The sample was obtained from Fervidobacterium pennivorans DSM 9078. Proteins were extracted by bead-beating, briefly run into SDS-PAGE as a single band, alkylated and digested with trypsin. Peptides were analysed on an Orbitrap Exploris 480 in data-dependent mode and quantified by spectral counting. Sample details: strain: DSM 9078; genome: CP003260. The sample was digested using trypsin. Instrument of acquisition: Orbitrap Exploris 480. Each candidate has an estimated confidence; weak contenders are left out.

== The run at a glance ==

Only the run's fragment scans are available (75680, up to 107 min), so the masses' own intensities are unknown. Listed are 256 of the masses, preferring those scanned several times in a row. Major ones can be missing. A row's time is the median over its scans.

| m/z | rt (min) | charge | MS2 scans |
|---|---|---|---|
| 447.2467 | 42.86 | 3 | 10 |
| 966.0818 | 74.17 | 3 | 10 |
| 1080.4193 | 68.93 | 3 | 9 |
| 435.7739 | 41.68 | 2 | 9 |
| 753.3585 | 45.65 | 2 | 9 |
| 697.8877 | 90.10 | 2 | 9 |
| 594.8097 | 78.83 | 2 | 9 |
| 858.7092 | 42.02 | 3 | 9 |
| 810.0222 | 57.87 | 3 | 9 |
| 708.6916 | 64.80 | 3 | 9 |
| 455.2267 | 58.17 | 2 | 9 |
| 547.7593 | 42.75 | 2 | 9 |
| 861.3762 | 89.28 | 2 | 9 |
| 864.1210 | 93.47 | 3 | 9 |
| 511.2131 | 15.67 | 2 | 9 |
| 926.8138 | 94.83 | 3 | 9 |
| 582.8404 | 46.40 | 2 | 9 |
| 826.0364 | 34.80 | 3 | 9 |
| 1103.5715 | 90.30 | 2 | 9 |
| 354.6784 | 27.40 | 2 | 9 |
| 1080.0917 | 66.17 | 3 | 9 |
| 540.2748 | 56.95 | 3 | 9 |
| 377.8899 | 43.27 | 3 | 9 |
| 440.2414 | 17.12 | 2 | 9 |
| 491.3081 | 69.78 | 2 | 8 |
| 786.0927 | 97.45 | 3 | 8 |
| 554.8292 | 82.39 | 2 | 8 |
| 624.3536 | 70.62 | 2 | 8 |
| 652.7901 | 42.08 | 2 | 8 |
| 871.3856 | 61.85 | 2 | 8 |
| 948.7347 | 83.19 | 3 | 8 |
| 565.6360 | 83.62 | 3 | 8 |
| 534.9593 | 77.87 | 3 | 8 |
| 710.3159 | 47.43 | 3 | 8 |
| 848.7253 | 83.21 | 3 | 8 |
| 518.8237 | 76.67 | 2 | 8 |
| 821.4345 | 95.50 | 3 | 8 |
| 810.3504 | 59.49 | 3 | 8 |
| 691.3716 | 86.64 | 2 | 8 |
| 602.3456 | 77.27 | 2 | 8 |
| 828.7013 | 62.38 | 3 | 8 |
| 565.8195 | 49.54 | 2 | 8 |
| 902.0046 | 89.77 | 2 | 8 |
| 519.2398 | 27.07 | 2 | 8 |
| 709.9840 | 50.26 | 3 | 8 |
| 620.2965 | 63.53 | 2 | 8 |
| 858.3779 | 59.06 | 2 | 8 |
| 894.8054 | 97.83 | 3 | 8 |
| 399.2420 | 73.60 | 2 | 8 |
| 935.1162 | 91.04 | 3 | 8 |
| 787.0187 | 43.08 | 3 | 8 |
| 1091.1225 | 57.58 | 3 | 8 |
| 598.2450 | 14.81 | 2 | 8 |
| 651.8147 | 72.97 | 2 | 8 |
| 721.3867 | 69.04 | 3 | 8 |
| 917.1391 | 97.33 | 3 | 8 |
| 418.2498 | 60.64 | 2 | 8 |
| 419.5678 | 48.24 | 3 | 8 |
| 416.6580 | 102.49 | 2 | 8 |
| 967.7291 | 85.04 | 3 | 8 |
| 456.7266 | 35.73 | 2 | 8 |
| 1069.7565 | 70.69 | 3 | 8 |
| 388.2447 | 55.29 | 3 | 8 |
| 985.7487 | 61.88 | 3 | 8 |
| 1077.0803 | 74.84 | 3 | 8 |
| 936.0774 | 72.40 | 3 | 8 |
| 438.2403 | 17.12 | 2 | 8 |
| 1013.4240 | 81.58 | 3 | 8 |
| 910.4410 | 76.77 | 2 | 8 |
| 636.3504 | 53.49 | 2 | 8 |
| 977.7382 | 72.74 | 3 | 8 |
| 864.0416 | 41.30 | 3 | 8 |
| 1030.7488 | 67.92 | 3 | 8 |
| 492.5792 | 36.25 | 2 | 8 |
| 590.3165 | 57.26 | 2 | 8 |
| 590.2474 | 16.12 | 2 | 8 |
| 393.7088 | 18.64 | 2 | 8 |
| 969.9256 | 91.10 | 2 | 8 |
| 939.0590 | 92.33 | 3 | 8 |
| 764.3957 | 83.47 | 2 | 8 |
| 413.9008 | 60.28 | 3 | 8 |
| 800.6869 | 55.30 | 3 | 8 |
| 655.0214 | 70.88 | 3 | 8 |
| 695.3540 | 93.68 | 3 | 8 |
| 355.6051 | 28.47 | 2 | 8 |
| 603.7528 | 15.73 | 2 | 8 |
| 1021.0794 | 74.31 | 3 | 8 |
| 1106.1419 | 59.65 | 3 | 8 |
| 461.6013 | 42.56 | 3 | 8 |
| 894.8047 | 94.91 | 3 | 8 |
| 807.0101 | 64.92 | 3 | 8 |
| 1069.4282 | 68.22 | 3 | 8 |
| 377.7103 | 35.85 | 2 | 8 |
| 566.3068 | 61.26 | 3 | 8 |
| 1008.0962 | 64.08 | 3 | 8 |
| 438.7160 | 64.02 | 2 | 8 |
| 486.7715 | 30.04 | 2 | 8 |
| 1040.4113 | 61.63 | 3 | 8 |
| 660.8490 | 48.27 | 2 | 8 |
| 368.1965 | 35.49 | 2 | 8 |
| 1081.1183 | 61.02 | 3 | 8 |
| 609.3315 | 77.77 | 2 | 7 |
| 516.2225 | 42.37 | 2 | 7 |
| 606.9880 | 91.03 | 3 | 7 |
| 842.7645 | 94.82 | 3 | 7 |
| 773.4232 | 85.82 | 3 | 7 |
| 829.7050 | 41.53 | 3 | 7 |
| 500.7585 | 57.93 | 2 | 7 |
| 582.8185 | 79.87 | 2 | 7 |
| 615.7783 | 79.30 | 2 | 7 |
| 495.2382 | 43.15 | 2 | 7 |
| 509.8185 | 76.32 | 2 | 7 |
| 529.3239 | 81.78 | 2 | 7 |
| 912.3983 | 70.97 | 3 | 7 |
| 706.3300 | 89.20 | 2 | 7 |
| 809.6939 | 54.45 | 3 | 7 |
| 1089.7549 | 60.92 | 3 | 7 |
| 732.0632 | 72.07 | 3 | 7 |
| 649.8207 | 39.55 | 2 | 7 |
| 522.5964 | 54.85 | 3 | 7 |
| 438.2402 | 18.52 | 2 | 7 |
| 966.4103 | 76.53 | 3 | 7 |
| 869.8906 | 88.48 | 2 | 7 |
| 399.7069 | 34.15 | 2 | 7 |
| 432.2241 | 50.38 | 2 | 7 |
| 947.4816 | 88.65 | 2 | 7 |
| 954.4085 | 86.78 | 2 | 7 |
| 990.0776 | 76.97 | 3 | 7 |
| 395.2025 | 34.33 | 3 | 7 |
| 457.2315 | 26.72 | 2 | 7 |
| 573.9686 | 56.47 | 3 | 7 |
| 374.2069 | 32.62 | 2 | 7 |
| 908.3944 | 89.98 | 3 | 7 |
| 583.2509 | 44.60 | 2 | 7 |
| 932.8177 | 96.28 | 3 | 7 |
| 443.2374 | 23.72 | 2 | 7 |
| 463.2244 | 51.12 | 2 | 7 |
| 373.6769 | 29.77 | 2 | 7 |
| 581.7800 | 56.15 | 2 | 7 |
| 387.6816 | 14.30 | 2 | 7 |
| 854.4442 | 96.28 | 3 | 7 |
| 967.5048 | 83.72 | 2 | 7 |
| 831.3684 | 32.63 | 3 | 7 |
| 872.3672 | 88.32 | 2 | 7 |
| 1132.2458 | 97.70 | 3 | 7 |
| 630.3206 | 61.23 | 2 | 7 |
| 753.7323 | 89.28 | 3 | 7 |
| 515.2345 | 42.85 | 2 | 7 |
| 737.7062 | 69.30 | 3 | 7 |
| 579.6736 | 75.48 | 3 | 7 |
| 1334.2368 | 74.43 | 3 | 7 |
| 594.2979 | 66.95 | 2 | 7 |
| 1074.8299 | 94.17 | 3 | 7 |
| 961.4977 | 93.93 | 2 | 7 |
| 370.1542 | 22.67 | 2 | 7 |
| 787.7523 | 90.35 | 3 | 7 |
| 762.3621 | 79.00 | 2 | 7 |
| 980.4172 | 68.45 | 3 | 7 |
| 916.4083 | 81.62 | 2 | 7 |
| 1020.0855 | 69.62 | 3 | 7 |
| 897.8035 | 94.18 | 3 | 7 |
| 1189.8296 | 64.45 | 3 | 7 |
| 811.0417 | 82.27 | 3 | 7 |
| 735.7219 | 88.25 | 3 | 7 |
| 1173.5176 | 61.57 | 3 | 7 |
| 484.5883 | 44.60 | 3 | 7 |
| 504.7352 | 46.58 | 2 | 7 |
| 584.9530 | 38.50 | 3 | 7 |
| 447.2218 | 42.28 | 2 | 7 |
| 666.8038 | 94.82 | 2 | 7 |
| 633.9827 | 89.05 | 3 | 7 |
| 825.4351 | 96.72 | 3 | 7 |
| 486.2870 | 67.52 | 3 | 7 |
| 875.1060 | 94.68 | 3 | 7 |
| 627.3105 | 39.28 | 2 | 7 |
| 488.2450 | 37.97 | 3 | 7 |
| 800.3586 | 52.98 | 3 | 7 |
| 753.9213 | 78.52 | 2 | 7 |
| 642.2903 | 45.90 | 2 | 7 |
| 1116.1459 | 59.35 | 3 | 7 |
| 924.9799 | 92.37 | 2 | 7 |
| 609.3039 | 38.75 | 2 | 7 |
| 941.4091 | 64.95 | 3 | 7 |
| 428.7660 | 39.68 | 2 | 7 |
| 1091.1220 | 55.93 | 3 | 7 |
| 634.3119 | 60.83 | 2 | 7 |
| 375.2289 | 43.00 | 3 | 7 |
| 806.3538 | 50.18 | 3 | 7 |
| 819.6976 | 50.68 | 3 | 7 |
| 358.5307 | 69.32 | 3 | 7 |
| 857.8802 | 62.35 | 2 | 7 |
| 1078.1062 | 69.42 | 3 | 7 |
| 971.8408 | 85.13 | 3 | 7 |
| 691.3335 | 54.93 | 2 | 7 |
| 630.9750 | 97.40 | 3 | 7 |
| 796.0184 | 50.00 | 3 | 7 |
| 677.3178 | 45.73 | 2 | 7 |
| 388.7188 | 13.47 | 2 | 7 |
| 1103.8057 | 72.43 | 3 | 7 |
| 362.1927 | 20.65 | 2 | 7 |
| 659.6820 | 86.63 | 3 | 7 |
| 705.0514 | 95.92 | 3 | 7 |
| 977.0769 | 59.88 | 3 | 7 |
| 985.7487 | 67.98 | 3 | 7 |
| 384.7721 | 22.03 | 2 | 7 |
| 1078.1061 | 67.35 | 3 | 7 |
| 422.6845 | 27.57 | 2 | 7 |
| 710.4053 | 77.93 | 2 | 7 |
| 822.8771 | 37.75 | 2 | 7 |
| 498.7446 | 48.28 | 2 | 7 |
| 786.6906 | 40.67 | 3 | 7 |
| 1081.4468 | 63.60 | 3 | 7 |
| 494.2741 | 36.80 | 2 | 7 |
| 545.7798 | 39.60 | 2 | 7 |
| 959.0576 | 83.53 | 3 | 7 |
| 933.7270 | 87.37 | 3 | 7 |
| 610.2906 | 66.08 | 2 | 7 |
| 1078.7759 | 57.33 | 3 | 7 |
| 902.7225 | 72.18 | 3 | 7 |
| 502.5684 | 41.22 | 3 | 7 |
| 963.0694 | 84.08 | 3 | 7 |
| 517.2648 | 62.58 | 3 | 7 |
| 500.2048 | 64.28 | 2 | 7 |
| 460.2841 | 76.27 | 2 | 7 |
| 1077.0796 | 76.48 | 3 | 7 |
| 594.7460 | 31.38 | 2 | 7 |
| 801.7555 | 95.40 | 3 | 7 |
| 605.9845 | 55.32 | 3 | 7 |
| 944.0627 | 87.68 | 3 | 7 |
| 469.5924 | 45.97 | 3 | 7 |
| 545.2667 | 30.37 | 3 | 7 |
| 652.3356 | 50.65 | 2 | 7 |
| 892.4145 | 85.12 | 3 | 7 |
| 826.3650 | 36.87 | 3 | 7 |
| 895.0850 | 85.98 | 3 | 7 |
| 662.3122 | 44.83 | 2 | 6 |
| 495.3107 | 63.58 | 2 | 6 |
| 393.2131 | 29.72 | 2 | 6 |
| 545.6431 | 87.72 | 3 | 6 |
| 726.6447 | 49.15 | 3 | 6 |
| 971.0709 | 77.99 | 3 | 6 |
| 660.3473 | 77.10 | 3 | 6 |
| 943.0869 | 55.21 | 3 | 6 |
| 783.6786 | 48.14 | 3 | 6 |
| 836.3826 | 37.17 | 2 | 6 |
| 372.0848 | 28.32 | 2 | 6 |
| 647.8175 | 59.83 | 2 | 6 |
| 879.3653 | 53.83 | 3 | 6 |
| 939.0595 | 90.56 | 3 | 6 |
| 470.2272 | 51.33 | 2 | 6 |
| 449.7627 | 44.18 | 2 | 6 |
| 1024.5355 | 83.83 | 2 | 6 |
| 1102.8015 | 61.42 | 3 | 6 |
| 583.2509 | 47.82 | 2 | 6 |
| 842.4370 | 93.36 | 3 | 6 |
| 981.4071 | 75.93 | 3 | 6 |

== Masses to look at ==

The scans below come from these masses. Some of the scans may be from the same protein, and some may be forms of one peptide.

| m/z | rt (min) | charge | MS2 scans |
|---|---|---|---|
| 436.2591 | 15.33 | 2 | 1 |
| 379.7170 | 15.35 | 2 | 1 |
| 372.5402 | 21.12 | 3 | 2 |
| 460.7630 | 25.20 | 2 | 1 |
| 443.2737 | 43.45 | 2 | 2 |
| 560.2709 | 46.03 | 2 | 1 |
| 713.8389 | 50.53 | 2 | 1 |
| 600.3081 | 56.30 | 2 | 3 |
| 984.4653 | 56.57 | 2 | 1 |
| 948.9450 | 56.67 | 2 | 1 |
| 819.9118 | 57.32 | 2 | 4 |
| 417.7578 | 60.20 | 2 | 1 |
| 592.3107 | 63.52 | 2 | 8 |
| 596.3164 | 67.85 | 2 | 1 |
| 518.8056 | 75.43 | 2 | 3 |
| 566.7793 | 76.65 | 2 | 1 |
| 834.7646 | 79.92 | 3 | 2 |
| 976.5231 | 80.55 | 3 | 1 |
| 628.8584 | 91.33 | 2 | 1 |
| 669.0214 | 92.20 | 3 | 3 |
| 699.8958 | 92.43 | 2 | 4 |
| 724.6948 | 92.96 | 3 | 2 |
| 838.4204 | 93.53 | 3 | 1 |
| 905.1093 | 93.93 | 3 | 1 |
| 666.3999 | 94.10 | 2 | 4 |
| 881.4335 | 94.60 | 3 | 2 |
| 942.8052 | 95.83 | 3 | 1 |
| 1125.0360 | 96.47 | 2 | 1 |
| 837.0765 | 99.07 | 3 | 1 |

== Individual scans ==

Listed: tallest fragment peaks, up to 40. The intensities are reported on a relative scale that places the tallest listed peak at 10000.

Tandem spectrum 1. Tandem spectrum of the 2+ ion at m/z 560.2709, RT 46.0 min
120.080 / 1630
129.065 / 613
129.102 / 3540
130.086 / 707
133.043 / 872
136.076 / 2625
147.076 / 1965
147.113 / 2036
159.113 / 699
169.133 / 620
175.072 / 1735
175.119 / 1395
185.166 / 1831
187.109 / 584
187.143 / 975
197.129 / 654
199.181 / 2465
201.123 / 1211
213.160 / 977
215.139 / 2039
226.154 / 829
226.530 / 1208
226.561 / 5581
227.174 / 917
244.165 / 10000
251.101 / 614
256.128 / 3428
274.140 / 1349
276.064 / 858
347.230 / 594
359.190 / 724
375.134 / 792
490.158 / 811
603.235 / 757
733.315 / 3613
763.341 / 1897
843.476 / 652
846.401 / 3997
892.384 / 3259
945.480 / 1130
Explained peaks: 147.113 y1; 244.165 y2; 359.190 y3; 733.315 y6; 846.401 y7; 945.480 y8; 175.072 b2; 274.140 b3; 129.102 y1-H2O; 130.086 y1-NH3; 226.154 y2-H2O; 256.128 b3-H2O; 147.076 a2; 159.113 SV-CO internal; 185.166 VL-CO internal; 187.109 SV internal; 213.160 VL internal; 276.064 DC[+57.0215] internal; 375.134 DC[+57.0215]V internal; 490.158 DC[+57.0215]VD internal; 133.043 immonium C(cam)
Leading candidate: SSVLDC[+57.0215]VDPK [confident]
Protein: Glucose-6-phosphate isomerase (pgi, H9UDI4)

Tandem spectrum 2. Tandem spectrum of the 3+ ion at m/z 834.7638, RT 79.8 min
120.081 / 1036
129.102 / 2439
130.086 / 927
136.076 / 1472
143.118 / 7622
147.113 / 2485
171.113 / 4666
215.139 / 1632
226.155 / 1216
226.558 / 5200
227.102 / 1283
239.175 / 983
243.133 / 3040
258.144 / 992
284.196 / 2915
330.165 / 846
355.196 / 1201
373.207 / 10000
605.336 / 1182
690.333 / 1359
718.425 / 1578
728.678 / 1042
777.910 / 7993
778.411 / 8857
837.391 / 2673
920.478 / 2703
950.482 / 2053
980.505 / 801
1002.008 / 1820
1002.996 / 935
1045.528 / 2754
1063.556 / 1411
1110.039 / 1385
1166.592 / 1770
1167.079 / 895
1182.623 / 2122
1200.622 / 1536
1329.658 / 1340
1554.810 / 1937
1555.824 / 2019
Explained peaks: 147.113 y1; 373.207 y3; 690.333 y6; 837.391 y7; 950.482 y8; 1063.556 y9; 1200.622 y10; 1329.658 y11; 1554.810 y13; 777.910 y13++; 920.478 y16++; 1002.008 y17++; 1110.039 y19++; 1166.592 y20++; 171.113 b2; 284.196 b3; 1045.528 b10; 129.102 y1-H2O; 130.086 y1-NH3; 258.144 y2-H2O; 355.196 y3-H2O; 1182.623 y10-H2O; 143.118 a2; 215.139 LE-CO internal; 226.155 PK internal; 227.102 PE internal; 243.133 LE internal; 330.165 LES internal; 605.336 PKEHL internal; 718.425 PKEHLI internal; 120.081 immonium F; 136.076 immonium Y; 778.411 y13++ M+1; 1555.824 y13 M+1
Leading candidate: GILESYGLDPKEHLIFTTDPEK [tentative] or GLLESYGLDPKEHLIFTTDPEK [tentative]
Mass alone cannot separate the I and L versions.
Protein: Glucose-6-phosphate isomerase (pgi, H9UDI4)

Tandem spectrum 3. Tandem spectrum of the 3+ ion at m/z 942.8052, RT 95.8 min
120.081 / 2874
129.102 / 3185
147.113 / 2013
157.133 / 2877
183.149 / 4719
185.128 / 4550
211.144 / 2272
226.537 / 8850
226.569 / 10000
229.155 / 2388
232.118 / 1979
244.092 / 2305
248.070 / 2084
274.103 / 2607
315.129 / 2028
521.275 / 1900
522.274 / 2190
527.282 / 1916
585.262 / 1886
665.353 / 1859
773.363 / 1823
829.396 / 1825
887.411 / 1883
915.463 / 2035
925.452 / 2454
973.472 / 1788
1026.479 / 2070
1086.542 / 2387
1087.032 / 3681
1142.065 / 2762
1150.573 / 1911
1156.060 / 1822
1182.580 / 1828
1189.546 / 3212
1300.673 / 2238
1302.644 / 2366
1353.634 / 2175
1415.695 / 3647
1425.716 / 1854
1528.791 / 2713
Explained peaks: 147.113 y1; 665.353 y5; 1300.673 y11; 1415.695 y12; 1528.791 y13; 915.463 y16++; 1086.542 y20++; 1150.573 y21++; 185.128 b2; 527.282 b5; 129.102 y1-H2O; 1142.065 y21-NH3++; 157.133 a2; 315.129 AEN internal; 120.081 immonium F
Leading candidate: LAENVQGGLDTAEIDSYSAKVEEFLK [fairly confident]
Protein: Glucose-6-phosphate isomerase (pgi, H9UDI4)

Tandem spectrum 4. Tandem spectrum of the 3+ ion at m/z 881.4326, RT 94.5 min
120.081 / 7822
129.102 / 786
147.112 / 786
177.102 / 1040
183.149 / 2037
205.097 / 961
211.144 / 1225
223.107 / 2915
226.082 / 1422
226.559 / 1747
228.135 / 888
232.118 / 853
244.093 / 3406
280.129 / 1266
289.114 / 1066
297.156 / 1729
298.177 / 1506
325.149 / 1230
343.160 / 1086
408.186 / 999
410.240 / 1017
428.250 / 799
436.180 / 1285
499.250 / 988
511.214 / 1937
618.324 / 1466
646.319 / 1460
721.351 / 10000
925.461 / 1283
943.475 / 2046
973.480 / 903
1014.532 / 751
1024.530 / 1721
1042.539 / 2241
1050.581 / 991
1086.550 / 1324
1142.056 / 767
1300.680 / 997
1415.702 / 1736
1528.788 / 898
Against scan 3, this peptide measures about 184.12 Da lighter. The peaks in common include that scan's y1, y11, y12 and y13. Shifted by that mass: that scan's b5 to 343.160 (b3 here).
Explained peaks: 147.112 y1; 1050.581 y9; 1300.680 y11; 1415.702 y12; 1528.788 y13; 244.093 b2; 343.160 b3; 129.102 y1-H2O; 1142.056 y21-NH3++; 226.082 b2-H2O; 325.149 b3-H2O; 511.214 b5-NH3; 228.135 GGL internal; 428.250 AKVE internal; 120.081 immonium F
Leading candidate: ENVQGGLDTAEIDSYSAKVEEFLK [fairly confident]
Protein: Glucose-6-phosphate isomerase (pgi, H9UDI4)

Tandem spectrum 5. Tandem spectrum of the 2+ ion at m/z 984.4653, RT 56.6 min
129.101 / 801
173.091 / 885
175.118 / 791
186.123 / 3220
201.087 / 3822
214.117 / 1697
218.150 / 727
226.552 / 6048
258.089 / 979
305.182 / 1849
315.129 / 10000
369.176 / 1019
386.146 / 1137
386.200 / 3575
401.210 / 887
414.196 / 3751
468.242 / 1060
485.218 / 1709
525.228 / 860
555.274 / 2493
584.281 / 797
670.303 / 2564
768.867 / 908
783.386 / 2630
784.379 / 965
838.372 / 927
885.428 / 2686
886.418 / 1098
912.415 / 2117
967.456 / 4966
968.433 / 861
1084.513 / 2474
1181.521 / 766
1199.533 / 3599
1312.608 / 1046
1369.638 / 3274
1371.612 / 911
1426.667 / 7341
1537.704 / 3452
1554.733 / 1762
Explained peaks: 218.150 y2; 305.182 y3; 468.242 y4; 555.274 y5; 670.303 y6; 783.386 y7; 912.415 y8; 1084.513 y10; 1199.533 y11; 1312.608 y12; 1369.638 y13; 1426.667 y14; 1554.733 y15; 201.087 b2; 315.129 b3; 414.196 b4; 129.101 y1-H2O; 1181.521 y11-H2O; 1537.704 y15-NH3; 768.867 y15-H2O++; 525.228 b5-NH3; 967.456 b10-H2O; 968.433 b10-NH3; 173.091 a2; 386.200 a4; 186.123 NV-CO internal; 214.117 NV internal
Leading candidate: AENVQGGLDTAEIDSYSAK [confident]
Protein: Glucose-6-phosphate isomerase (pgi, H9UDI4)

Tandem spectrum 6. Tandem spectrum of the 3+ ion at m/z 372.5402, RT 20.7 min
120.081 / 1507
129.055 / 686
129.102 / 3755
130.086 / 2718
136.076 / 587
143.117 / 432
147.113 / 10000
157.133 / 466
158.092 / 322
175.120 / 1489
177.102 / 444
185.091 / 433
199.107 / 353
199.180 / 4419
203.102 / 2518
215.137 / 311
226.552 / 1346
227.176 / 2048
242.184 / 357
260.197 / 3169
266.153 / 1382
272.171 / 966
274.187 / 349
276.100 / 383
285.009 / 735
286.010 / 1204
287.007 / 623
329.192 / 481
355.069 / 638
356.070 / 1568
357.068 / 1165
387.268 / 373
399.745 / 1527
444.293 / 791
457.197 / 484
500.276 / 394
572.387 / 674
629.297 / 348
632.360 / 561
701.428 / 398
Explained peaks: 175.120 y1; 387.268 y3; 444.293 y4; 572.387 y5; 701.428 y6; 399.745 y7++; 203.102 b2; 158.092 y1-NH3; 185.091 b2-H2O
Leading candidate: TTDPEKGVLR [confident]
Protein: Glucose-6-phosphate isomerase (pgi, H9UDI4)

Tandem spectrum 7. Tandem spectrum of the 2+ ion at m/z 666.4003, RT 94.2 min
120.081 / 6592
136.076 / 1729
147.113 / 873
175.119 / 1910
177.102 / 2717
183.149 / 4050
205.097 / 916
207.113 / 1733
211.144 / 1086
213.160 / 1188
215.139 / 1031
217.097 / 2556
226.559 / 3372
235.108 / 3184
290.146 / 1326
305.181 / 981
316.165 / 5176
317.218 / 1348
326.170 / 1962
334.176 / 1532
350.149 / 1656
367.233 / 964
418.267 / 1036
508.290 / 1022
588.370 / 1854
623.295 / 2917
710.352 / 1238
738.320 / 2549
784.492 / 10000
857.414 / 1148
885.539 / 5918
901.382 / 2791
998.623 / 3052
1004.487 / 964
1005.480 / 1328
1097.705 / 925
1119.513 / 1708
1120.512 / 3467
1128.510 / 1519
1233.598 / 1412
Explained peaks: 147.113 y1; 305.181 y3; 418.267 y4; 588.370 y6; 784.492 y8; 885.539 y9; 998.623 y10; 235.108 b2; 334.176 b3; 217.097 b2-H2O; 316.165 b3-H2O; 207.113 a2; 213.160 VL internal; 215.139 LT internal; 367.233 PVGL internal; 120.081 immonium F
Leading candidate: FSVLTPVGLLSAK [confident]
Protein: Glucose-6-phosphate isomerase (pgi, H9UDI4)

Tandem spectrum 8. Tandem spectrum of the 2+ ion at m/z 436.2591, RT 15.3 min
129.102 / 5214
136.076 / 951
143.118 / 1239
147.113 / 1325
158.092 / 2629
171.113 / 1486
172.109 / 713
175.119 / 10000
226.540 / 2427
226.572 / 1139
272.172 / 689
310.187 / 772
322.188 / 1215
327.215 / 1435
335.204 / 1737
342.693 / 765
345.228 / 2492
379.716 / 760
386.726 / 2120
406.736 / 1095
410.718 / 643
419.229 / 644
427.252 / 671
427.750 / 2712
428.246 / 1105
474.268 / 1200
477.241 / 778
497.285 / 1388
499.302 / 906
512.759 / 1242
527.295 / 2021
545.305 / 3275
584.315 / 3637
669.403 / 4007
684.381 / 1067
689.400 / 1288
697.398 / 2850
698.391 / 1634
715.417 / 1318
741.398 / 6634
Explained peaks: 175.119 y1; 345.228 y3; 474.268 y4; 545.305 y5; 379.716 y7++; 171.113 b2; 327.215 b3; 527.295 b5; 584.315 b6; 697.398 b7; 158.092 y1-NH3; 684.381 y6-NH3; 342.693 y6-NH3++; 741.398 y7-NH3; 310.187 b3-NH3; 143.118 a2; 499.302 a5; 669.403 a7; 427.252 prec-H2O++; 427.750 prec-NH3++
Leading candidate: LGRAEGIR [confident]
Protein: Glucose-6-phosphate isomerase (pgi, H9UDI4)

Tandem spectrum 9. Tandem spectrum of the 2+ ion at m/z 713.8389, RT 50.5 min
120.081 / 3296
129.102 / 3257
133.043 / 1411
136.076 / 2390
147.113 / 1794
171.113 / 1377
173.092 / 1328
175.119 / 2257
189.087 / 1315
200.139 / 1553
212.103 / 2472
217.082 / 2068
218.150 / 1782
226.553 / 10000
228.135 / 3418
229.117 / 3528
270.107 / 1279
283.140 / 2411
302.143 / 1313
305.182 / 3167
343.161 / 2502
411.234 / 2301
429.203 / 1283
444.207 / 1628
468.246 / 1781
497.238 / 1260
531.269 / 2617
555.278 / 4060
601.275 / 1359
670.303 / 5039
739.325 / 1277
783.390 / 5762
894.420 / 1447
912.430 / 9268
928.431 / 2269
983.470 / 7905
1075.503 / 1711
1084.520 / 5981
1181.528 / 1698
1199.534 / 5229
Compared with scan 5, this peptide measures about 541.25 Da lighter. The peaks in common include that scan's y3, y4, y5, y6, y7, y8, y10 and y11.
Explained peaks: 147.113 y1; 218.150 y2; 305.182 y3; 468.246 y4; 555.278 y5; 670.303 y6; 783.390 y7; 912.430 y8; 983.470 y9; 1084.520 y10; 1199.534 y11; 228.135 b3; 343.161 b4; 444.207 b5; 129.102 y1-H2O; 894.420 y8-H2O; 1181.528 y11-H2O; 497.238 b6-H2O; 200.139 a3; 171.113 GL internal; 173.092 TA internal; 189.087 DT-CO internal; 217.082 DT internal; 229.117 LD internal; 136.076 immonium Y
Leading candidate: GGLDTAEIDSYSAK [confident]
Protein: Glucose-6-phosphate isomerase (pgi, H9UDI4)

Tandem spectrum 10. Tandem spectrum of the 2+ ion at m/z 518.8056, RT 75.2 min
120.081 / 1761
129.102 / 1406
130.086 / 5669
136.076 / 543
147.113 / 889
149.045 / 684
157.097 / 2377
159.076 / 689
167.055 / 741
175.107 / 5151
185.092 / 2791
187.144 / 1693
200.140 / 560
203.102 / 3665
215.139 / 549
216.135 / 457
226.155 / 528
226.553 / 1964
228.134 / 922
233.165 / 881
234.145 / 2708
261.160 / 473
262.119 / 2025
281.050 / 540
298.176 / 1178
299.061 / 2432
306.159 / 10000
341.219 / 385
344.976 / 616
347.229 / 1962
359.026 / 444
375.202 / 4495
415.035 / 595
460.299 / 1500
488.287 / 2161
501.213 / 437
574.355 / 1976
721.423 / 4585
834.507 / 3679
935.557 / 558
Explained peaks: 147.113 y1; 234.145 y2; 347.229 y3; 574.355 y5; 721.423 y6; 834.507 y7; 935.557 y8; 203.102 b2; 129.102 y1-H2O; 130.086 y1-NH3; 216.135 y2-H2O; 185.092 b2-H2O; 298.176 b3-H2O; 175.107 a2; 187.144 TL-CO internal; 200.140 NI-CO internal; 215.139 TL internal; 228.134 NI internal; 233.165 LF-CO internal; 261.160 LF internal; 262.119 FN internal; 341.219 NII internal; 375.202 LFN internal; 488.287 LFNI internal; 120.081 immonium F
Leading candidate: TTLFNIISK [confident]
Protein: Glucose-6-phosphate isomerase (pgi, H9UDI4)

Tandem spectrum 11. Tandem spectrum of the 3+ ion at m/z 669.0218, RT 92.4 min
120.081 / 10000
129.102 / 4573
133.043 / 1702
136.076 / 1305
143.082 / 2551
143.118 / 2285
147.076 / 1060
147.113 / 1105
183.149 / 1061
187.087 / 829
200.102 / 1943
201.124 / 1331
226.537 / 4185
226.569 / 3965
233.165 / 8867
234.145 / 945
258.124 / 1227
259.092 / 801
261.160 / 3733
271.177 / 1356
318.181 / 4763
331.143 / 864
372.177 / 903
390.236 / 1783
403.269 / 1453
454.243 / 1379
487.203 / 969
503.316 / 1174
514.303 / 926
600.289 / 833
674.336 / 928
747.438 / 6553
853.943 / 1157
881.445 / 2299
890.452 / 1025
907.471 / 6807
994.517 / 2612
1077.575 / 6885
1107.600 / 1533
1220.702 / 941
Explained peaks: 147.113 y1; 881.445 y8; 994.517 y9; 1107.600 y10; 1220.702 y11; 853.943 y15++; 143.082 b2; 200.102 b3; 129.102 y1-H2O; 136.076 immonium Y
Leading candidate: AAGVDIEELIIGAKDAYEK [fairly confident]
Protein: Glucose-6-phosphate isomerase (pgi, H9UDI4)
Another precursor seems to contribute: FLGIC[+57.0215]PFLGVSK [z=2] - 234.145 y2; 261.160 b2; 318.181 b3; 390.236 y4; 503.316 y5; 747.438 y7; 907.471 y8; 1077.575 y10

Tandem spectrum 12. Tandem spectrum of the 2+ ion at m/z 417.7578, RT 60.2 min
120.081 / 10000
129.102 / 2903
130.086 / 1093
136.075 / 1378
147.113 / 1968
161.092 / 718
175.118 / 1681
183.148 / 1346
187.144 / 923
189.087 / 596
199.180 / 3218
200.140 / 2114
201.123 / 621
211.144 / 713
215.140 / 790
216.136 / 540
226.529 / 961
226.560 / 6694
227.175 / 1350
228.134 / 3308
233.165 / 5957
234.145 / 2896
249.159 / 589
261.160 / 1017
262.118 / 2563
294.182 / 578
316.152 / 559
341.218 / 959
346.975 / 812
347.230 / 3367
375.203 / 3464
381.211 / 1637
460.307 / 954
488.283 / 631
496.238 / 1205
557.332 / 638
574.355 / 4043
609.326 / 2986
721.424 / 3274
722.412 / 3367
Compared with scan 10, the neutral mass is about 202.10 Da lighter. Shared peaks include scan 10's y1, y2, y3, y5 and y6.
Explained peaks: 147.113 y1; 234.145 y2; 347.230 y3; 574.355 y5; 721.424 y6; 261.160 b2; 375.203 b3; 488.283 b4; 129.102 y1-H2O; 130.086 y1-NH3; 216.136 y2-H2O; 557.332 y5-NH3; 233.165 a2; 199.180 II-CO internal; 200.140 NI-CO internal; 201.123 IS internal; 227.175 II internal; 228.134 NI internal; 262.118 FN internal; 341.218 NII internal; 120.081 immonium F
Leading candidate: LFNIISK [confident]
Protein: Glucose-6-phosphate isomerase (pgi, H9UDI4)

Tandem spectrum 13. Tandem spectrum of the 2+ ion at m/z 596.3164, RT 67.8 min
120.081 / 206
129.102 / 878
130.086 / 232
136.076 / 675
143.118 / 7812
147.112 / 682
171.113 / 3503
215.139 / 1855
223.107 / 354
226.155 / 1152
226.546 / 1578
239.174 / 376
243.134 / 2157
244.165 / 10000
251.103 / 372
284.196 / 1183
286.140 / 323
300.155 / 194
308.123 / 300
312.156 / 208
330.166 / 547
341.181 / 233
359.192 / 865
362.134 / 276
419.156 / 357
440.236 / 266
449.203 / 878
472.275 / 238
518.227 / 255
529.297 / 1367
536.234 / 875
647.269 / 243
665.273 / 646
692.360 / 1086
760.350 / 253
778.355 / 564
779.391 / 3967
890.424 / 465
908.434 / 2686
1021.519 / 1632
Explained peaks: 147.112 y1; 244.165 y2; 359.192 y3; 472.275 y4; 529.297 y5; 692.360 y6; 779.391 y7; 908.434 y8; 1021.519 y9; 171.113 b2; 284.196 b3; 129.102 y1-H2O; 130.086 y1-NH3; 226.155 y2-H2O; 341.181 y3-H2O; 890.424 y8-H2O; 143.118 a2; 215.139 LE-CO internal; 223.107 SY-CO internal; 243.134 LE internal; 251.103 SY internal; 286.140 GLD internal; 308.123 SYG internal; 312.156 LES-H2O internal; 330.166 LES internal; 449.203 YGLD internal; 136.076 immonium Y
Leading candidate: GILESYGLDPK [tentative] or GLLESYGLDPK [tentative]
Mass alone cannot separate the I and L versions.
Protein: Glucose-6-phosphate isomerase (pgi, H9UDI4)

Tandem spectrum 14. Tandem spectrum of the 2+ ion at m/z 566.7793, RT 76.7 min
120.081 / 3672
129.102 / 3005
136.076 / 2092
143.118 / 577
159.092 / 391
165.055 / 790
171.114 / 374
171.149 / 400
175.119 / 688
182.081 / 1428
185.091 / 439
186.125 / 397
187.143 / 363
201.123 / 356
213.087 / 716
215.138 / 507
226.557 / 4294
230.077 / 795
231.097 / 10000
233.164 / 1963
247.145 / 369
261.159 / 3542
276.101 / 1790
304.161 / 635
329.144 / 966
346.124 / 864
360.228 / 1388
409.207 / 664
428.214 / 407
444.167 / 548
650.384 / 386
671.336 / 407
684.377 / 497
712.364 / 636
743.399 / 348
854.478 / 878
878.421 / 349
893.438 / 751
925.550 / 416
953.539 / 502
Explained peaks: 231.097 y2; 346.124 y3; 261.159 b2; 360.228 b3; 213.087 y2-H2O; 671.336 b6-NH3; 233.164 a2; 230.077 DN internal; 247.145 FV internal; 329.144 VDN internal; 428.214 VVDN internal; 120.081 immonium F
Leading candidate: IFVVDNVDPD [tentative]
Protein: Glucose-6-phosphate isomerase (pgi, H9UDI4), if the peptide is right

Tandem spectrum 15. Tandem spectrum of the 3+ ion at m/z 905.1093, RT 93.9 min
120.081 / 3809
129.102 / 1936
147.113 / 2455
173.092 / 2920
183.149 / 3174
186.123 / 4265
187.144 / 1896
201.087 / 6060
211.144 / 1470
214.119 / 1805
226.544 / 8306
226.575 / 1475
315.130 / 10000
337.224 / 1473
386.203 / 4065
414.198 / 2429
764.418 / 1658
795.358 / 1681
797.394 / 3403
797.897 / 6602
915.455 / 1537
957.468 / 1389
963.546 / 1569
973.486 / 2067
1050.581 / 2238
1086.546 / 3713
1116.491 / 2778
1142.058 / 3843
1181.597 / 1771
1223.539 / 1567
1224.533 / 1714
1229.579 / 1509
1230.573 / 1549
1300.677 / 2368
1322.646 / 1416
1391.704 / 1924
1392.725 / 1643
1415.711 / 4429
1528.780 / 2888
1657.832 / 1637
Against scan 4, this peptide measures about 71.03 Da heavier. The peaks in common include that scan's y1, y9, y11, y12 and y13. Moved by the same mass: that scan's b2 to 315.130 (b3 here), b3 to 414.198 (b4 here).
Explained peaks: 147.113 y1; 764.418 y6; 963.546 y8; 1050.581 y9; 1300.677 y11; 1415.711 y12; 1528.780 y13; 1657.832 y14; 915.455 y16++; 1086.546 y20++; 201.087 b2; 315.130 b3; 414.198 b4; 129.102 y1-H2O; 1142.058 y21-NH3++; 173.092 a2; 386.203 a4; 186.123 NV-CO internal; 214.119 NV internal; 120.081 immonium F
Leading candidate: AENVQGGLDTAEIDSYSAKVEEFLK [confident]
Protein: Glucose-6-phosphate isomerase (pgi, H9UDI4)

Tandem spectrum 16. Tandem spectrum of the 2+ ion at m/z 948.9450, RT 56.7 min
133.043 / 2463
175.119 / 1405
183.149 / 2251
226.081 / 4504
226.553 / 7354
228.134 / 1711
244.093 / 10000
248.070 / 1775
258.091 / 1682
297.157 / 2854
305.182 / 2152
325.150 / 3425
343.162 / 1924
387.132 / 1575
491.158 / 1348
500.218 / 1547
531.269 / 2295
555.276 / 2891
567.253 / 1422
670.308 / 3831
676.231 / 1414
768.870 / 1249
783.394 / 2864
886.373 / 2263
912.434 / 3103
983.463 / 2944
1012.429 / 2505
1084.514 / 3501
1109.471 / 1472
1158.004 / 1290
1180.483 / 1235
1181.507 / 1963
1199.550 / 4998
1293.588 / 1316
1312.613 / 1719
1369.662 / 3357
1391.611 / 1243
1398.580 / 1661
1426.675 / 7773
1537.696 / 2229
Compared with scan 5, this peptide measures about 71.04 Da lighter. Recurring here: that scan's y6, y7, y8, y10, y11, y12, y13 and y14. Shifted by that mass: that scan's b3 to 244.093 (b2 here), b4 to 343.162 (b3 here).
Explained peaks: 305.182 y3; 555.276 y5; 670.308 y6; 783.394 y7; 912.434 y8; 983.463 y9; 1084.514 y10; 1199.550 y11; 1312.613 y12; 1369.662 y13; 1426.675 y14; 244.093 b2; 343.162 b3; 1537.696 y15-NH3; 768.870 y15-H2O++; 226.081 b2-H2O; 325.150 b3-H2O; 567.253 b6-H2O; 228.134 VQ internal
Leading candidate: ENVQGGLDTAEIDSYSAK [confident]
Protein: Glucose-6-phosphate isomerase (pgi, H9UDI4)

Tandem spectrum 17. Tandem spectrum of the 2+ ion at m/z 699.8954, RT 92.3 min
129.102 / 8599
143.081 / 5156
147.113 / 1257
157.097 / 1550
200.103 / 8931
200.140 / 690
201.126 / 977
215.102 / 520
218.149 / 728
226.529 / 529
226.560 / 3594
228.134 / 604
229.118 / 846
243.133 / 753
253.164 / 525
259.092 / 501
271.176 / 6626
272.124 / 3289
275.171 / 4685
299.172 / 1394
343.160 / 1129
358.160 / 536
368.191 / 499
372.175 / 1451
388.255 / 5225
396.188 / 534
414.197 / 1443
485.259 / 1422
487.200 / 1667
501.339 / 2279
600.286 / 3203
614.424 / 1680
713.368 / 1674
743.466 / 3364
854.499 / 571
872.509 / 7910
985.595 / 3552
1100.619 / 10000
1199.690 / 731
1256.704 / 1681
Compared with scan 11, the neutral mass is about 606.27 Da lighter. Shared peaks include that scan's b2, b3 and y1. Shifted by that mass: scan 11's y8 to 275.171 (y3 here), y9 to 388.255 (y4 here), y10 to 501.339 (y5 here), y11 to 614.424 (y6 here).
Explained peaks: 147.113 y1; 218.149 y2; 275.171 y3; 388.255 y4; 501.339 y5; 614.424 y6; 743.466 y7; 872.509 y8; 985.595 y9; 1100.619 y10; 1199.690 y11; 1256.704 y12; 143.081 b2; 200.103 b3; 299.172 b4; 414.197 b5; 129.102 y1-H2O; 200.140 y2-H2O; 201.126 y2-NH3; 854.499 y8-H2O; 396.188 b5-H2O; 271.176 a4; 157.097 GV internal; 215.102 VD internal; 228.134 AGV internal; 229.118 DI internal; 243.133 IE internal; 259.092 EE internal; 272.124 GVD internal; 343.160 AGVD internal; 358.160 DIE internal; 372.175 IEE internal; 485.259 IEEL internal; 487.200 DIEE internal
Leading candidate: AAGVDIEELIIGAK [confident]
Protein: Glucose-6-phosphate isomerase (pgi, H9UDI4)

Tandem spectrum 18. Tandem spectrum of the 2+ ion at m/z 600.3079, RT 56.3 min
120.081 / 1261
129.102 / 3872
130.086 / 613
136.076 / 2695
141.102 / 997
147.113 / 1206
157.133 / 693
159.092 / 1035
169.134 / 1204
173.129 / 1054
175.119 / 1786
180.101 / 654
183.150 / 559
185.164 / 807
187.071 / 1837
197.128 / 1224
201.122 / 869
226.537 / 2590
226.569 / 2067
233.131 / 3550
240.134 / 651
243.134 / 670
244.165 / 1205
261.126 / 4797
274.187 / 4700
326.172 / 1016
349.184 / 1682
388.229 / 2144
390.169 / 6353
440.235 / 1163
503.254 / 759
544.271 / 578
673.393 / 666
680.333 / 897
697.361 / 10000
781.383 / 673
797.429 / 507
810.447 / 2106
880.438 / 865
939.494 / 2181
Explained peaks: 175.119 y1; 388.229 y4; 349.184 y7++; 810.447 y8; 939.494 y9; 261.126 b2; 390.169 b3; 503.254 b4; 697.361 b6; 680.333 y7-NH3; 197.128 b2-CH4SO; 326.172 b3-CH4SO; 233.131 a2; 243.134 LE internal
Leading candidate: M[+15.9949]LEIPPDVGGR [confident]
Protein: Glucose-6-phosphate isomerase (pgi, H9UDI4)

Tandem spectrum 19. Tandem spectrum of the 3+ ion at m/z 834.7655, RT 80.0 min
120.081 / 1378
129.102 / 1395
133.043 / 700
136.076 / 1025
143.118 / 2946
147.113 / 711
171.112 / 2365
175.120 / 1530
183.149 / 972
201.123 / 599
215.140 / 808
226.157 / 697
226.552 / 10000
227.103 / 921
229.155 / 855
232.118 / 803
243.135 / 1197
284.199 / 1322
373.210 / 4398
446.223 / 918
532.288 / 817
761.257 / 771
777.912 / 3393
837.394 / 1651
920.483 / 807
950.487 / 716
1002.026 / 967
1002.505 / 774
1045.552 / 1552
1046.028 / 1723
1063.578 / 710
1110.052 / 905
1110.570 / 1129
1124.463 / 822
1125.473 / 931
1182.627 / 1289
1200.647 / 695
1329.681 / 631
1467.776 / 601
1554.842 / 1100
Explained peaks: 147.113 y1; 373.210 y3; 837.394 y7; 950.487 y8; 1063.578 y9; 532.288 y9++; 1200.647 y10; 1329.681 y11; 1554.842 y13; 777.912 y13++; 920.483 y16++; 1002.026 y17++; 1110.052 y19++; 171.112 b2; 284.199 b3; 129.102 y1-H2O; 1045.552 y9-H2O; 1182.627 y10-H2O; 143.118 a2; 215.140 LE-CO internal; 226.157 PK internal; 227.103 PE internal; 243.135 LE internal; 120.081 immonium F; 136.076 immonium Y
Leading candidate: GILESYGLDPKEHLIFTTDPEK [tentative] or GLLESYGLDPKEHLIFTTDPEK [tentative]
Mass alone cannot separate the I and L versions.
Protein: Glucose-6-phosphate isomerase (pgi, H9UDI4)

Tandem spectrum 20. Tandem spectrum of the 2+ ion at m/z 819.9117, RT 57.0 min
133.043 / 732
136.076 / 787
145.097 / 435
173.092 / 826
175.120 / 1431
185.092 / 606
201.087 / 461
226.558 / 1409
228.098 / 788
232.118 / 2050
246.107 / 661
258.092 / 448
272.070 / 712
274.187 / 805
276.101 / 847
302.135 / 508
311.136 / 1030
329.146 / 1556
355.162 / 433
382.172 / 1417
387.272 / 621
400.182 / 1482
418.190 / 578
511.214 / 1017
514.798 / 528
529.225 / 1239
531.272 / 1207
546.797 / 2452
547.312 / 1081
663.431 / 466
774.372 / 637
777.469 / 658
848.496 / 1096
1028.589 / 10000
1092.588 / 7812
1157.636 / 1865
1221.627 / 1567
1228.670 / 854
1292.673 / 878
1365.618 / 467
Explained peaks: 175.120 y1; 274.187 y2; 387.272 y3; 663.431 y5; 777.469 y6; 848.496 y7; 1092.588 y9; 546.797 y9++; 1221.627 y10; 1292.673 y11; 246.107 b3; 418.190 b5; 1365.618 b13; 1028.589 y9-CH4SO; 514.798 y9-CH4SO++; 1157.636 y10-CH4SO; 1228.670 y11-CH4SO; 228.098 b3-H2O; 329.146 b4-H2O; 400.182 b5-H2O; 529.225 b6-H2O; 145.097 TA-CO internal; 173.092 TA internal; 201.087 AE internal; 302.135 TAE internal; 136.076 immonium Y
Leading candidate: SGTTAEPM[+15.9949]ANYLIVR [confident]
Protein: Glucose-6-phosphate isomerase (pgi, H9UDI4)

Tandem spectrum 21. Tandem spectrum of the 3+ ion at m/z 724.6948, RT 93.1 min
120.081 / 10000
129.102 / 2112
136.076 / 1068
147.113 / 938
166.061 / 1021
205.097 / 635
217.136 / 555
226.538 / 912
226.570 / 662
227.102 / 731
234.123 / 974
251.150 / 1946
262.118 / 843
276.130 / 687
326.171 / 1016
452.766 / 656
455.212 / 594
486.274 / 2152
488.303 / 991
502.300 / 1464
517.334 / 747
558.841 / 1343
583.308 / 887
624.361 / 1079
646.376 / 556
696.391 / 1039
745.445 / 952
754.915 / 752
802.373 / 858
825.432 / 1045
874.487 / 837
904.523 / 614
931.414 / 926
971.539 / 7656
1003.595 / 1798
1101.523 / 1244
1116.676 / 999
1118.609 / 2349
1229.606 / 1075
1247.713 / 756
Explained peaks: 147.113 y1; 129.102 y1-H2O; 874.487 y7-H2O; 120.081 immonium F; 136.076 immonium Y
Leading candidate: GGLDTAEIDSYSAKVEEFLK [tentative]
Protein: Glucose-6-phosphate isomerase (pgi, H9UDI4), if the peptide is right

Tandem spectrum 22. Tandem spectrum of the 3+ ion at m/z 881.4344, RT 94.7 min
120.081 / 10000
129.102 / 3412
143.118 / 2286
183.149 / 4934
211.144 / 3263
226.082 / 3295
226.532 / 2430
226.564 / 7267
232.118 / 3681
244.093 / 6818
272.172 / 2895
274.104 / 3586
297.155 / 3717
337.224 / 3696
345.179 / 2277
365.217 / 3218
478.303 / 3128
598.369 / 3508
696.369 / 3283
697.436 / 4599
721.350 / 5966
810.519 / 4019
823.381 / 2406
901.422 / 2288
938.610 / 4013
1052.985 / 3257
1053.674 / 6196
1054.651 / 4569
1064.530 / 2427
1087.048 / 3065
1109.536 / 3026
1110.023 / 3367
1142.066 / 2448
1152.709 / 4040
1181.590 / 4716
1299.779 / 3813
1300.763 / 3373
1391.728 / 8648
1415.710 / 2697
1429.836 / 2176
Explained peaks: 1415.710 y12; 244.093 b2; 129.102 y1-H2O; 1142.066 y21-NH3++; 226.082 b2-H2O; 1110.023 b21-NH3++; 120.081 immonium F
Leading candidate: ENVQGGLDTAEIDSYSAKVEEFLK [tentative]
Protein: Glucose-6-phosphate isomerase (pgi, H9UDI4), if the peptide is right

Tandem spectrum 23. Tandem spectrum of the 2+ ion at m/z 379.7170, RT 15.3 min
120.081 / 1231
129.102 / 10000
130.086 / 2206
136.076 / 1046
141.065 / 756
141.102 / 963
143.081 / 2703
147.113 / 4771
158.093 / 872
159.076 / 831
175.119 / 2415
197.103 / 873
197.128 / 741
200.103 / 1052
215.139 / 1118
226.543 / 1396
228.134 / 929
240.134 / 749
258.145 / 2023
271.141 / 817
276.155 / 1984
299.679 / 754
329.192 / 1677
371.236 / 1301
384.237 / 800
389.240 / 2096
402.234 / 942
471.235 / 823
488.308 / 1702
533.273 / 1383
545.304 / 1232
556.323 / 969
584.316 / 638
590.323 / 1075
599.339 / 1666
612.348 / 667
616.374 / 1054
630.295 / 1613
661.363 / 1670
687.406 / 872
Explained peaks: 175.119 y1; 545.304 y5; 471.235 b5; 584.316 b6; 158.093 y1-NH3; 197.103 b2-NH3; 556.323 a6
Leading candidate: GRAEGIR [tentative]
Protein: Glucose-6-phosphate isomerase (pgi, H9UDI4), if the peptide is right

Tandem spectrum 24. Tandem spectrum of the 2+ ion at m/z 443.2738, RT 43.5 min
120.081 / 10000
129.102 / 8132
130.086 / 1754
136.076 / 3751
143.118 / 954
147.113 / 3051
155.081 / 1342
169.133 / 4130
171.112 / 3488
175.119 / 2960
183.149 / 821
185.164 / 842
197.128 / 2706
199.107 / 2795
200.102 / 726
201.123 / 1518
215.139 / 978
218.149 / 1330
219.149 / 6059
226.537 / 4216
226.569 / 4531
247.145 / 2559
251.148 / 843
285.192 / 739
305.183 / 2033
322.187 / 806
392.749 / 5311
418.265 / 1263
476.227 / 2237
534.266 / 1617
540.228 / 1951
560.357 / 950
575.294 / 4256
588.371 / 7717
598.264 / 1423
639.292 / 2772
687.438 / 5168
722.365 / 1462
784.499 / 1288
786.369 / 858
Against scan 7, this peptide measures about 446.25 Da lighter. The peaks in common include that scan's y1, y3, y4, y6 and y8.
Explained peaks: 147.113 y1; 218.149 y2; 305.183 y3; 418.265 y4; 588.371 y6; 687.438 y7; 784.499 y8; 392.749 y8++; 199.107 b2; 129.102 y1-H2O; 130.086 y1-NH3; 201.123 y2-NH3; 171.112 a2
Leading candidate: TPVGLLSAK [confident]
Protein: Glucose-6-phosphate isomerase (pgi, H9UDI4)

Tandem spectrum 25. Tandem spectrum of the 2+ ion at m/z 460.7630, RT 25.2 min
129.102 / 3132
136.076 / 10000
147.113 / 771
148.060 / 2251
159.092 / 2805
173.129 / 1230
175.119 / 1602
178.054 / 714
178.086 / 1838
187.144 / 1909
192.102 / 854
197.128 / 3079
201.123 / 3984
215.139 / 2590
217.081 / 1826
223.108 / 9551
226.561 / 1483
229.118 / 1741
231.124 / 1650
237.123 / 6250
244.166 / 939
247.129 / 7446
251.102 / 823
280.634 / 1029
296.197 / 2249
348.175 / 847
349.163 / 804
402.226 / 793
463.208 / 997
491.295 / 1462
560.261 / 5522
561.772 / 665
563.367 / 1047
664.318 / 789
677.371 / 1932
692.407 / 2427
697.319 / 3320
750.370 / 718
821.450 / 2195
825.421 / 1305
Explained peaks: 175.119 y1; 563.367 y4; 692.407 y5; 821.450 y6; 229.118 b2; 402.226 y6-H2O++; 201.123 a2
Leading candidate: VEEFLKR [fairly confident]
Protein: Glucose-6-phosphate isomerase (pgi, H9UDI4)

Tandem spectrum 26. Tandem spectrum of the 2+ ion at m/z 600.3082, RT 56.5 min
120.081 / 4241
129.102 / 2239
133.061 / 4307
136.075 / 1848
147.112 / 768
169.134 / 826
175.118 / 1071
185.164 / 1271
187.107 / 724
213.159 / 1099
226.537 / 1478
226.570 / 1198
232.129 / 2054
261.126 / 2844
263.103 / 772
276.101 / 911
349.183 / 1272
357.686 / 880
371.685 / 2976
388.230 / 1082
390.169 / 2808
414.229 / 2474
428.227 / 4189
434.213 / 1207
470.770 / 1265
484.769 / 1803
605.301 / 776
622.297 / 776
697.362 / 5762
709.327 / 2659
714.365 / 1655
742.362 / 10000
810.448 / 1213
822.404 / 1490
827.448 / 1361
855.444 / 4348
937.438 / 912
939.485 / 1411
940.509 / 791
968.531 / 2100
Same precursor as scan 18 and at about the same time. The peaks in common include that scan's b2, b3, b6, y1, y4, y7++, y8 and y9.
Explained peaks: 175.118 y1; 388.230 y4; 349.183 y7++; 810.448 y8; 939.485 y9; 261.126 b2; 390.169 b3; 697.362 b6
Leading candidate: M[+15.9949]LEIPPDVGGR [confident]
Protein: Glucose-6-phosphate isomerase (pgi, H9UDI4)

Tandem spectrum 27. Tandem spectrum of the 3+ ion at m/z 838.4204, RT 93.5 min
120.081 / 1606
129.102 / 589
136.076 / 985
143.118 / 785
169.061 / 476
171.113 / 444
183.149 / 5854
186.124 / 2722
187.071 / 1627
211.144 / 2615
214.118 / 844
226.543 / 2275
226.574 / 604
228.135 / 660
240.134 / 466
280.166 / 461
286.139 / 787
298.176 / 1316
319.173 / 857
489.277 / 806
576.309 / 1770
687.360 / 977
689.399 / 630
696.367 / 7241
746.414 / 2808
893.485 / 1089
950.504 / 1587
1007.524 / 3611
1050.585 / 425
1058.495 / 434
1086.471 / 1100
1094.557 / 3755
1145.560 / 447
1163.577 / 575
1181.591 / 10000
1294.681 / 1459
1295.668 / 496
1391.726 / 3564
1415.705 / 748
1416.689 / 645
Compared with scan 4, this peptide measures about 129.04 Da lighter. Shared peaks include scan 4's y9 and y12. Shifted by that mass: scan 4's b3 to 214.118 (b2 here).
Explained peaks: 1050.585 y9; 1415.705 y12; 214.118 b2; 129.102 y1-H2O; 746.414 y6-H2O; 186.124 a2; 120.081 immonium F; 136.076 immonium Y
Leading candidate: NVQGGLDTAEIDSYSAKVEEFLK [tentative]
Protein: Glucose-6-phosphate isomerase (pgi, H9UDI4), if the peptide is right

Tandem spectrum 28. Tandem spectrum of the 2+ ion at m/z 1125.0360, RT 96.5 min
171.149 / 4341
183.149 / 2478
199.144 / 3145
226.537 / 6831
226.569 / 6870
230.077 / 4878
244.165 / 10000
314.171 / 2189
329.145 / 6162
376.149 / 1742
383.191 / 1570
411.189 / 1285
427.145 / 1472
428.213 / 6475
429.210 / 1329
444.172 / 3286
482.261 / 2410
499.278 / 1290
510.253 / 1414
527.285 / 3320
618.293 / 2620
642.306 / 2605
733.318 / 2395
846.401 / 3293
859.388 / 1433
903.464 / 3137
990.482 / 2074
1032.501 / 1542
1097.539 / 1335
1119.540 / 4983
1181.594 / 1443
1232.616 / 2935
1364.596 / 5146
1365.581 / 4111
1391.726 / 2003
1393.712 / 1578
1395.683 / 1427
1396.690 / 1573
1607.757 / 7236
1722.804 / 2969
Relative to scan 1, the neutral mass is about 1129.53 Da heavier. Recurring here: that scan's y2, y6 and y7.
Explained peaks: 244.165 y2; 618.293 y5; 733.318 y6; 846.401 y7; 1032.501 y9; 1119.540 y10; 1232.616 y11; 1395.683 y12; 1607.757 y14; 199.144 b2; 314.171 b3; 428.213 b4; 527.285 b5; 642.306 b6; 411.189 b4-NH3; 510.253 b5-NH3; 171.149 a2; 230.077 DN internal; 329.145 VDN internal; 376.149 PDY internal; 444.172 DNVD internal; 1396.690 y12 M+1
Leading candidate: VVDNVDPDYLSSVLDC[+57.0215]VDPK [confident]
Protein: Glucose-6-phosphate isomerase (pgi, H9UDI4)

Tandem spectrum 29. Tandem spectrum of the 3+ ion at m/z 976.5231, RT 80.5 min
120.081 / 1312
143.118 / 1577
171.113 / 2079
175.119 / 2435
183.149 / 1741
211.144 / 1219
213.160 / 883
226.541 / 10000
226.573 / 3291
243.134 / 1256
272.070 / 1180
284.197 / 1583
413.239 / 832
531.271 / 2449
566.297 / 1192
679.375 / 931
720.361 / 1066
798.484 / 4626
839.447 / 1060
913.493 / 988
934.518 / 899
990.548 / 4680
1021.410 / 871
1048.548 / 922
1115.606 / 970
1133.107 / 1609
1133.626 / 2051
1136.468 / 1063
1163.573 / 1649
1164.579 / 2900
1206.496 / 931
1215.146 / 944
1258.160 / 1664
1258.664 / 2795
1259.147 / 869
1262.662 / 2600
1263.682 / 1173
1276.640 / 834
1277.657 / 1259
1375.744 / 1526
Explained peaks: 175.119 y1; 798.484 y7; 1115.606 y10; 1262.662 y11; 1375.744 y12; 990.548 y17++; 1133.107 y20++; 1258.160 y22++; 171.113 b2; 284.197 b3; 413.239 b4; 720.361 b7; 679.375 y12-H2O++; 143.118 a2; 213.160 VL internal; 243.134 LE internal; 120.081 immonium F; 1258.664 y22++ M+1
Leading candidate: GILESYGLDPKEHLIFTTDPEKGVLR [tentative] or GLLESYGLDPKEHLIFTTDPEKGVLR [tentative]
Mass alone cannot separate the I and L versions.
Protein: Glucose-6-phosphate isomerase (pgi, H9UDI4)

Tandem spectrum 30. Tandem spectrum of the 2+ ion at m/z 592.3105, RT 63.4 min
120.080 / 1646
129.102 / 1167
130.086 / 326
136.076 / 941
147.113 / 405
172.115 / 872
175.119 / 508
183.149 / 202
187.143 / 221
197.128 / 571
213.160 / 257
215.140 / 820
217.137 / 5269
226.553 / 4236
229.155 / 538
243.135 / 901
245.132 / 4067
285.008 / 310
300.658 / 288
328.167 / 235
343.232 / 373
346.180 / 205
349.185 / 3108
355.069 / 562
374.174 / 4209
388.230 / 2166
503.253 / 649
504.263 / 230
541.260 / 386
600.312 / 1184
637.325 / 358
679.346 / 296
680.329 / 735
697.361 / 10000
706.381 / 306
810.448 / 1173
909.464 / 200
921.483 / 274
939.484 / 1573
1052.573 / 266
Compared with scan 18, the neutral mass is about 15.99 Da lighter. The peaks in common include that scan's y1, y4, y7++, y8 and y9. Moved by the same mass: that scan's b2 to 245.132, b3 to 374.174.
Explained peaks: 175.119 y1; 388.230 y4; 503.253 y5; 600.312 y6; 300.658 y6++; 697.361 y7; 349.185 y7++; 810.448 y8; 939.484 y9; 1052.573 y10; 245.132 b2; 374.174 b3; 679.346 y7-H2O; 680.329 y7-NH3; 921.483 y9-H2O; 217.137 a2; 346.180 a3; 215.140 LE-CO internal; 243.135 LE internal
Leading candidate: MLEIPPDVGGR [confident]
Protein: Glucose-6-phosphate isomerase (pgi, H9UDI4)

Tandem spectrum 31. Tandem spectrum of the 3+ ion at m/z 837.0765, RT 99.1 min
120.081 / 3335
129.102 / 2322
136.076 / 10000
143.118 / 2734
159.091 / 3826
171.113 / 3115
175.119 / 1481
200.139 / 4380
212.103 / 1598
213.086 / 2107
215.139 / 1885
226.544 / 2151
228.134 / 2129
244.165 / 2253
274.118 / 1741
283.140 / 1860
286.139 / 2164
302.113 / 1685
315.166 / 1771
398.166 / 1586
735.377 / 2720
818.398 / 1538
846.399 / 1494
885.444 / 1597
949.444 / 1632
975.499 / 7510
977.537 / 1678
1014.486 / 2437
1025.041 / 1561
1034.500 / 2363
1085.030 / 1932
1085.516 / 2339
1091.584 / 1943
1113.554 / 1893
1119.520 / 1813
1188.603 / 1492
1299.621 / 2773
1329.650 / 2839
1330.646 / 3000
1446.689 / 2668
Against scan 28, this peptide measures about 260.15 Da heavier. Recurring here: that scan's y2, y7 and y10.
Explained peaks: 244.165 y2; 846.399 y7; 1119.520 y10; 129.102 y1-H2O; 1014.486 y9-H2O; 885.444 b8-NH3; 120.081 immonium F; 136.076 immonium Y
Leading candidate: IFVVDNVDPDYLSSVLDC[+57.0215]VDPK [tentative] or ELPTGLFDFFENRFELYNTR selected as M+1 [doubtful]
More than one peptide fits the precursor and some of the fragments.
Protein: Glucose-6-phosphate isomerase (pgi, H9UDI4), if the peptide is right

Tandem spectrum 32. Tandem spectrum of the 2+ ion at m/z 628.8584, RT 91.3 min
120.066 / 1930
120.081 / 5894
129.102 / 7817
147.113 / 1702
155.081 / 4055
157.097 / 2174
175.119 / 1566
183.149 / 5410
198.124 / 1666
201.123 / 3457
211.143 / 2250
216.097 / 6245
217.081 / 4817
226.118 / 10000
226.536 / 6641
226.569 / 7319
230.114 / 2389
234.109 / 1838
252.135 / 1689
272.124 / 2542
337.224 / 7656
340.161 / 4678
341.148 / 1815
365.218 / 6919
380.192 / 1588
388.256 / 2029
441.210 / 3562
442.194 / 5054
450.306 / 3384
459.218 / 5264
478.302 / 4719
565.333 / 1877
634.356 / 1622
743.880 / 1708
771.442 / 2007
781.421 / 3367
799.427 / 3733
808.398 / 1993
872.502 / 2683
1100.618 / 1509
Against scan 17, the neutral mass is about 142.07 Da lighter. The peaks in common include scan 17's y1, y4, y8 and y10. Moved by the same mass: scan 17's b4 to 157.097 (b2 here), b5 to 272.124 (b3 here).
Explained peaks: 147.113 y1; 388.256 y4; 872.502 y8; 1100.618 y10; 157.097 b2; 272.124 b3; 201.123 y2-NH3; 129.102 a2
Leading candidate: GVDIEELIIGAK [leaning]
Protein: Glucose-6-phosphate isomerase (pgi, H9UDI4), if the peptide is right

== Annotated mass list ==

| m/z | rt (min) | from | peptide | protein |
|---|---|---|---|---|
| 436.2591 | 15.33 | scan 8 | LGRAEGIR | pgi |
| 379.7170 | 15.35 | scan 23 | GRAEGIR (only a guess) | pgi, if the peptide is right |
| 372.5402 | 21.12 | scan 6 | TTDPEKGVLR | pgi |
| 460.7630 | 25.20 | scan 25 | VEEFLKR | pgi |
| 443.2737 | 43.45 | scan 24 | TPVGLLSAK | pgi |
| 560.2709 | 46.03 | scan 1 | SSVLDC[+57.0215]VDPK | pgi |
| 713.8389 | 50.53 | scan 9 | GGLDTAEIDSYSAK | pgi |
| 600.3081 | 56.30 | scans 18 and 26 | M[+15.9949]LEIPPDVGGR | pgi |
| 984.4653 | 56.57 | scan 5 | AENVQGGLDTAEIDSYSAK | pgi |
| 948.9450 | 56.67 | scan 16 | ENVQGGLDTAEIDSYSAK | pgi |
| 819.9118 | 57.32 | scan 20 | SGTTAEPM[+15.9949]ANYLIVR | pgi |
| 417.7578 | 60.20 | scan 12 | LFNIISK | pgi |
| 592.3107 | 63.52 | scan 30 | MLEIPPDVGGR | pgi |
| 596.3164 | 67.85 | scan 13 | GILESYGLDPK (I or L uncertain) | pgi |
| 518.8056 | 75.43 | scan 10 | TTLFNIISK | pgi |
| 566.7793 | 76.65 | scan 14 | IFVVDNVDPD (uncertain) | pgi, if the peptide is right |
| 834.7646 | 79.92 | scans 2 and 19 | GILESYGLDPKEHLIFTTDPEK (I or L uncertain) | pgi |
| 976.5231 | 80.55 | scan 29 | GILESYGLDPKEHLIFTTDPEKGVLR (I or L uncertain) | pgi |
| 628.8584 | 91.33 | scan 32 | GVDIEELIIGAK (uncertain) | pgi, if the peptide is right |
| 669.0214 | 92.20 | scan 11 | AAGVDIEELIIGAKDAYEK | pgi |
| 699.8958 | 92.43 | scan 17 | AAGVDIEELIIGAK | pgi |
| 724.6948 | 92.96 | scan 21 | GGLDTAEIDSYSAKVEEFLK (uncertain) | pgi, if the peptide is right |
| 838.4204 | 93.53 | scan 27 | NVQGGLDTAEIDSYSAKVEEFLK (uncertain) | pgi, if the peptide is right |
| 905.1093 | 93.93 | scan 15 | AENVQGGLDTAEIDSYSAKVEEFLK | pgi |
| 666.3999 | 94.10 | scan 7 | FSVLTPVGLLSAK | pgi |
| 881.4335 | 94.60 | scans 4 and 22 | ENVQGGLDTAEIDSYSAKVEEFLK | pgi |
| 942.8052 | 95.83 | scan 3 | LAENVQGGLDTAEIDSYSAKVEEFLK | pgi |
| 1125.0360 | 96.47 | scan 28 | VVDNVDPDYLSSVLDC[+57.0215]VDPK | pgi |
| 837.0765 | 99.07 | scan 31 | IFVVDNVDPDYLSSVLDC[+57.0215]VDPK (uncertain) | pgi, if the peptide is right |

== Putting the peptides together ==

- Scans 1, 2, 3, 4, 5, 6, 7, 8, 9, 10, 11, 12, 13, 15, 16, 17, 18, 19, 20, 24, 25, 26, 28, 29 and 30: 22 peptides of Glucose-6-phosphate isomerase (pgi, H9UDI4). These scans cover residues 10-36, 110-179 and 181-231 of its 453 residues. Scans 14, 21, 22, 23, 27, 31 and 32 may belong here too.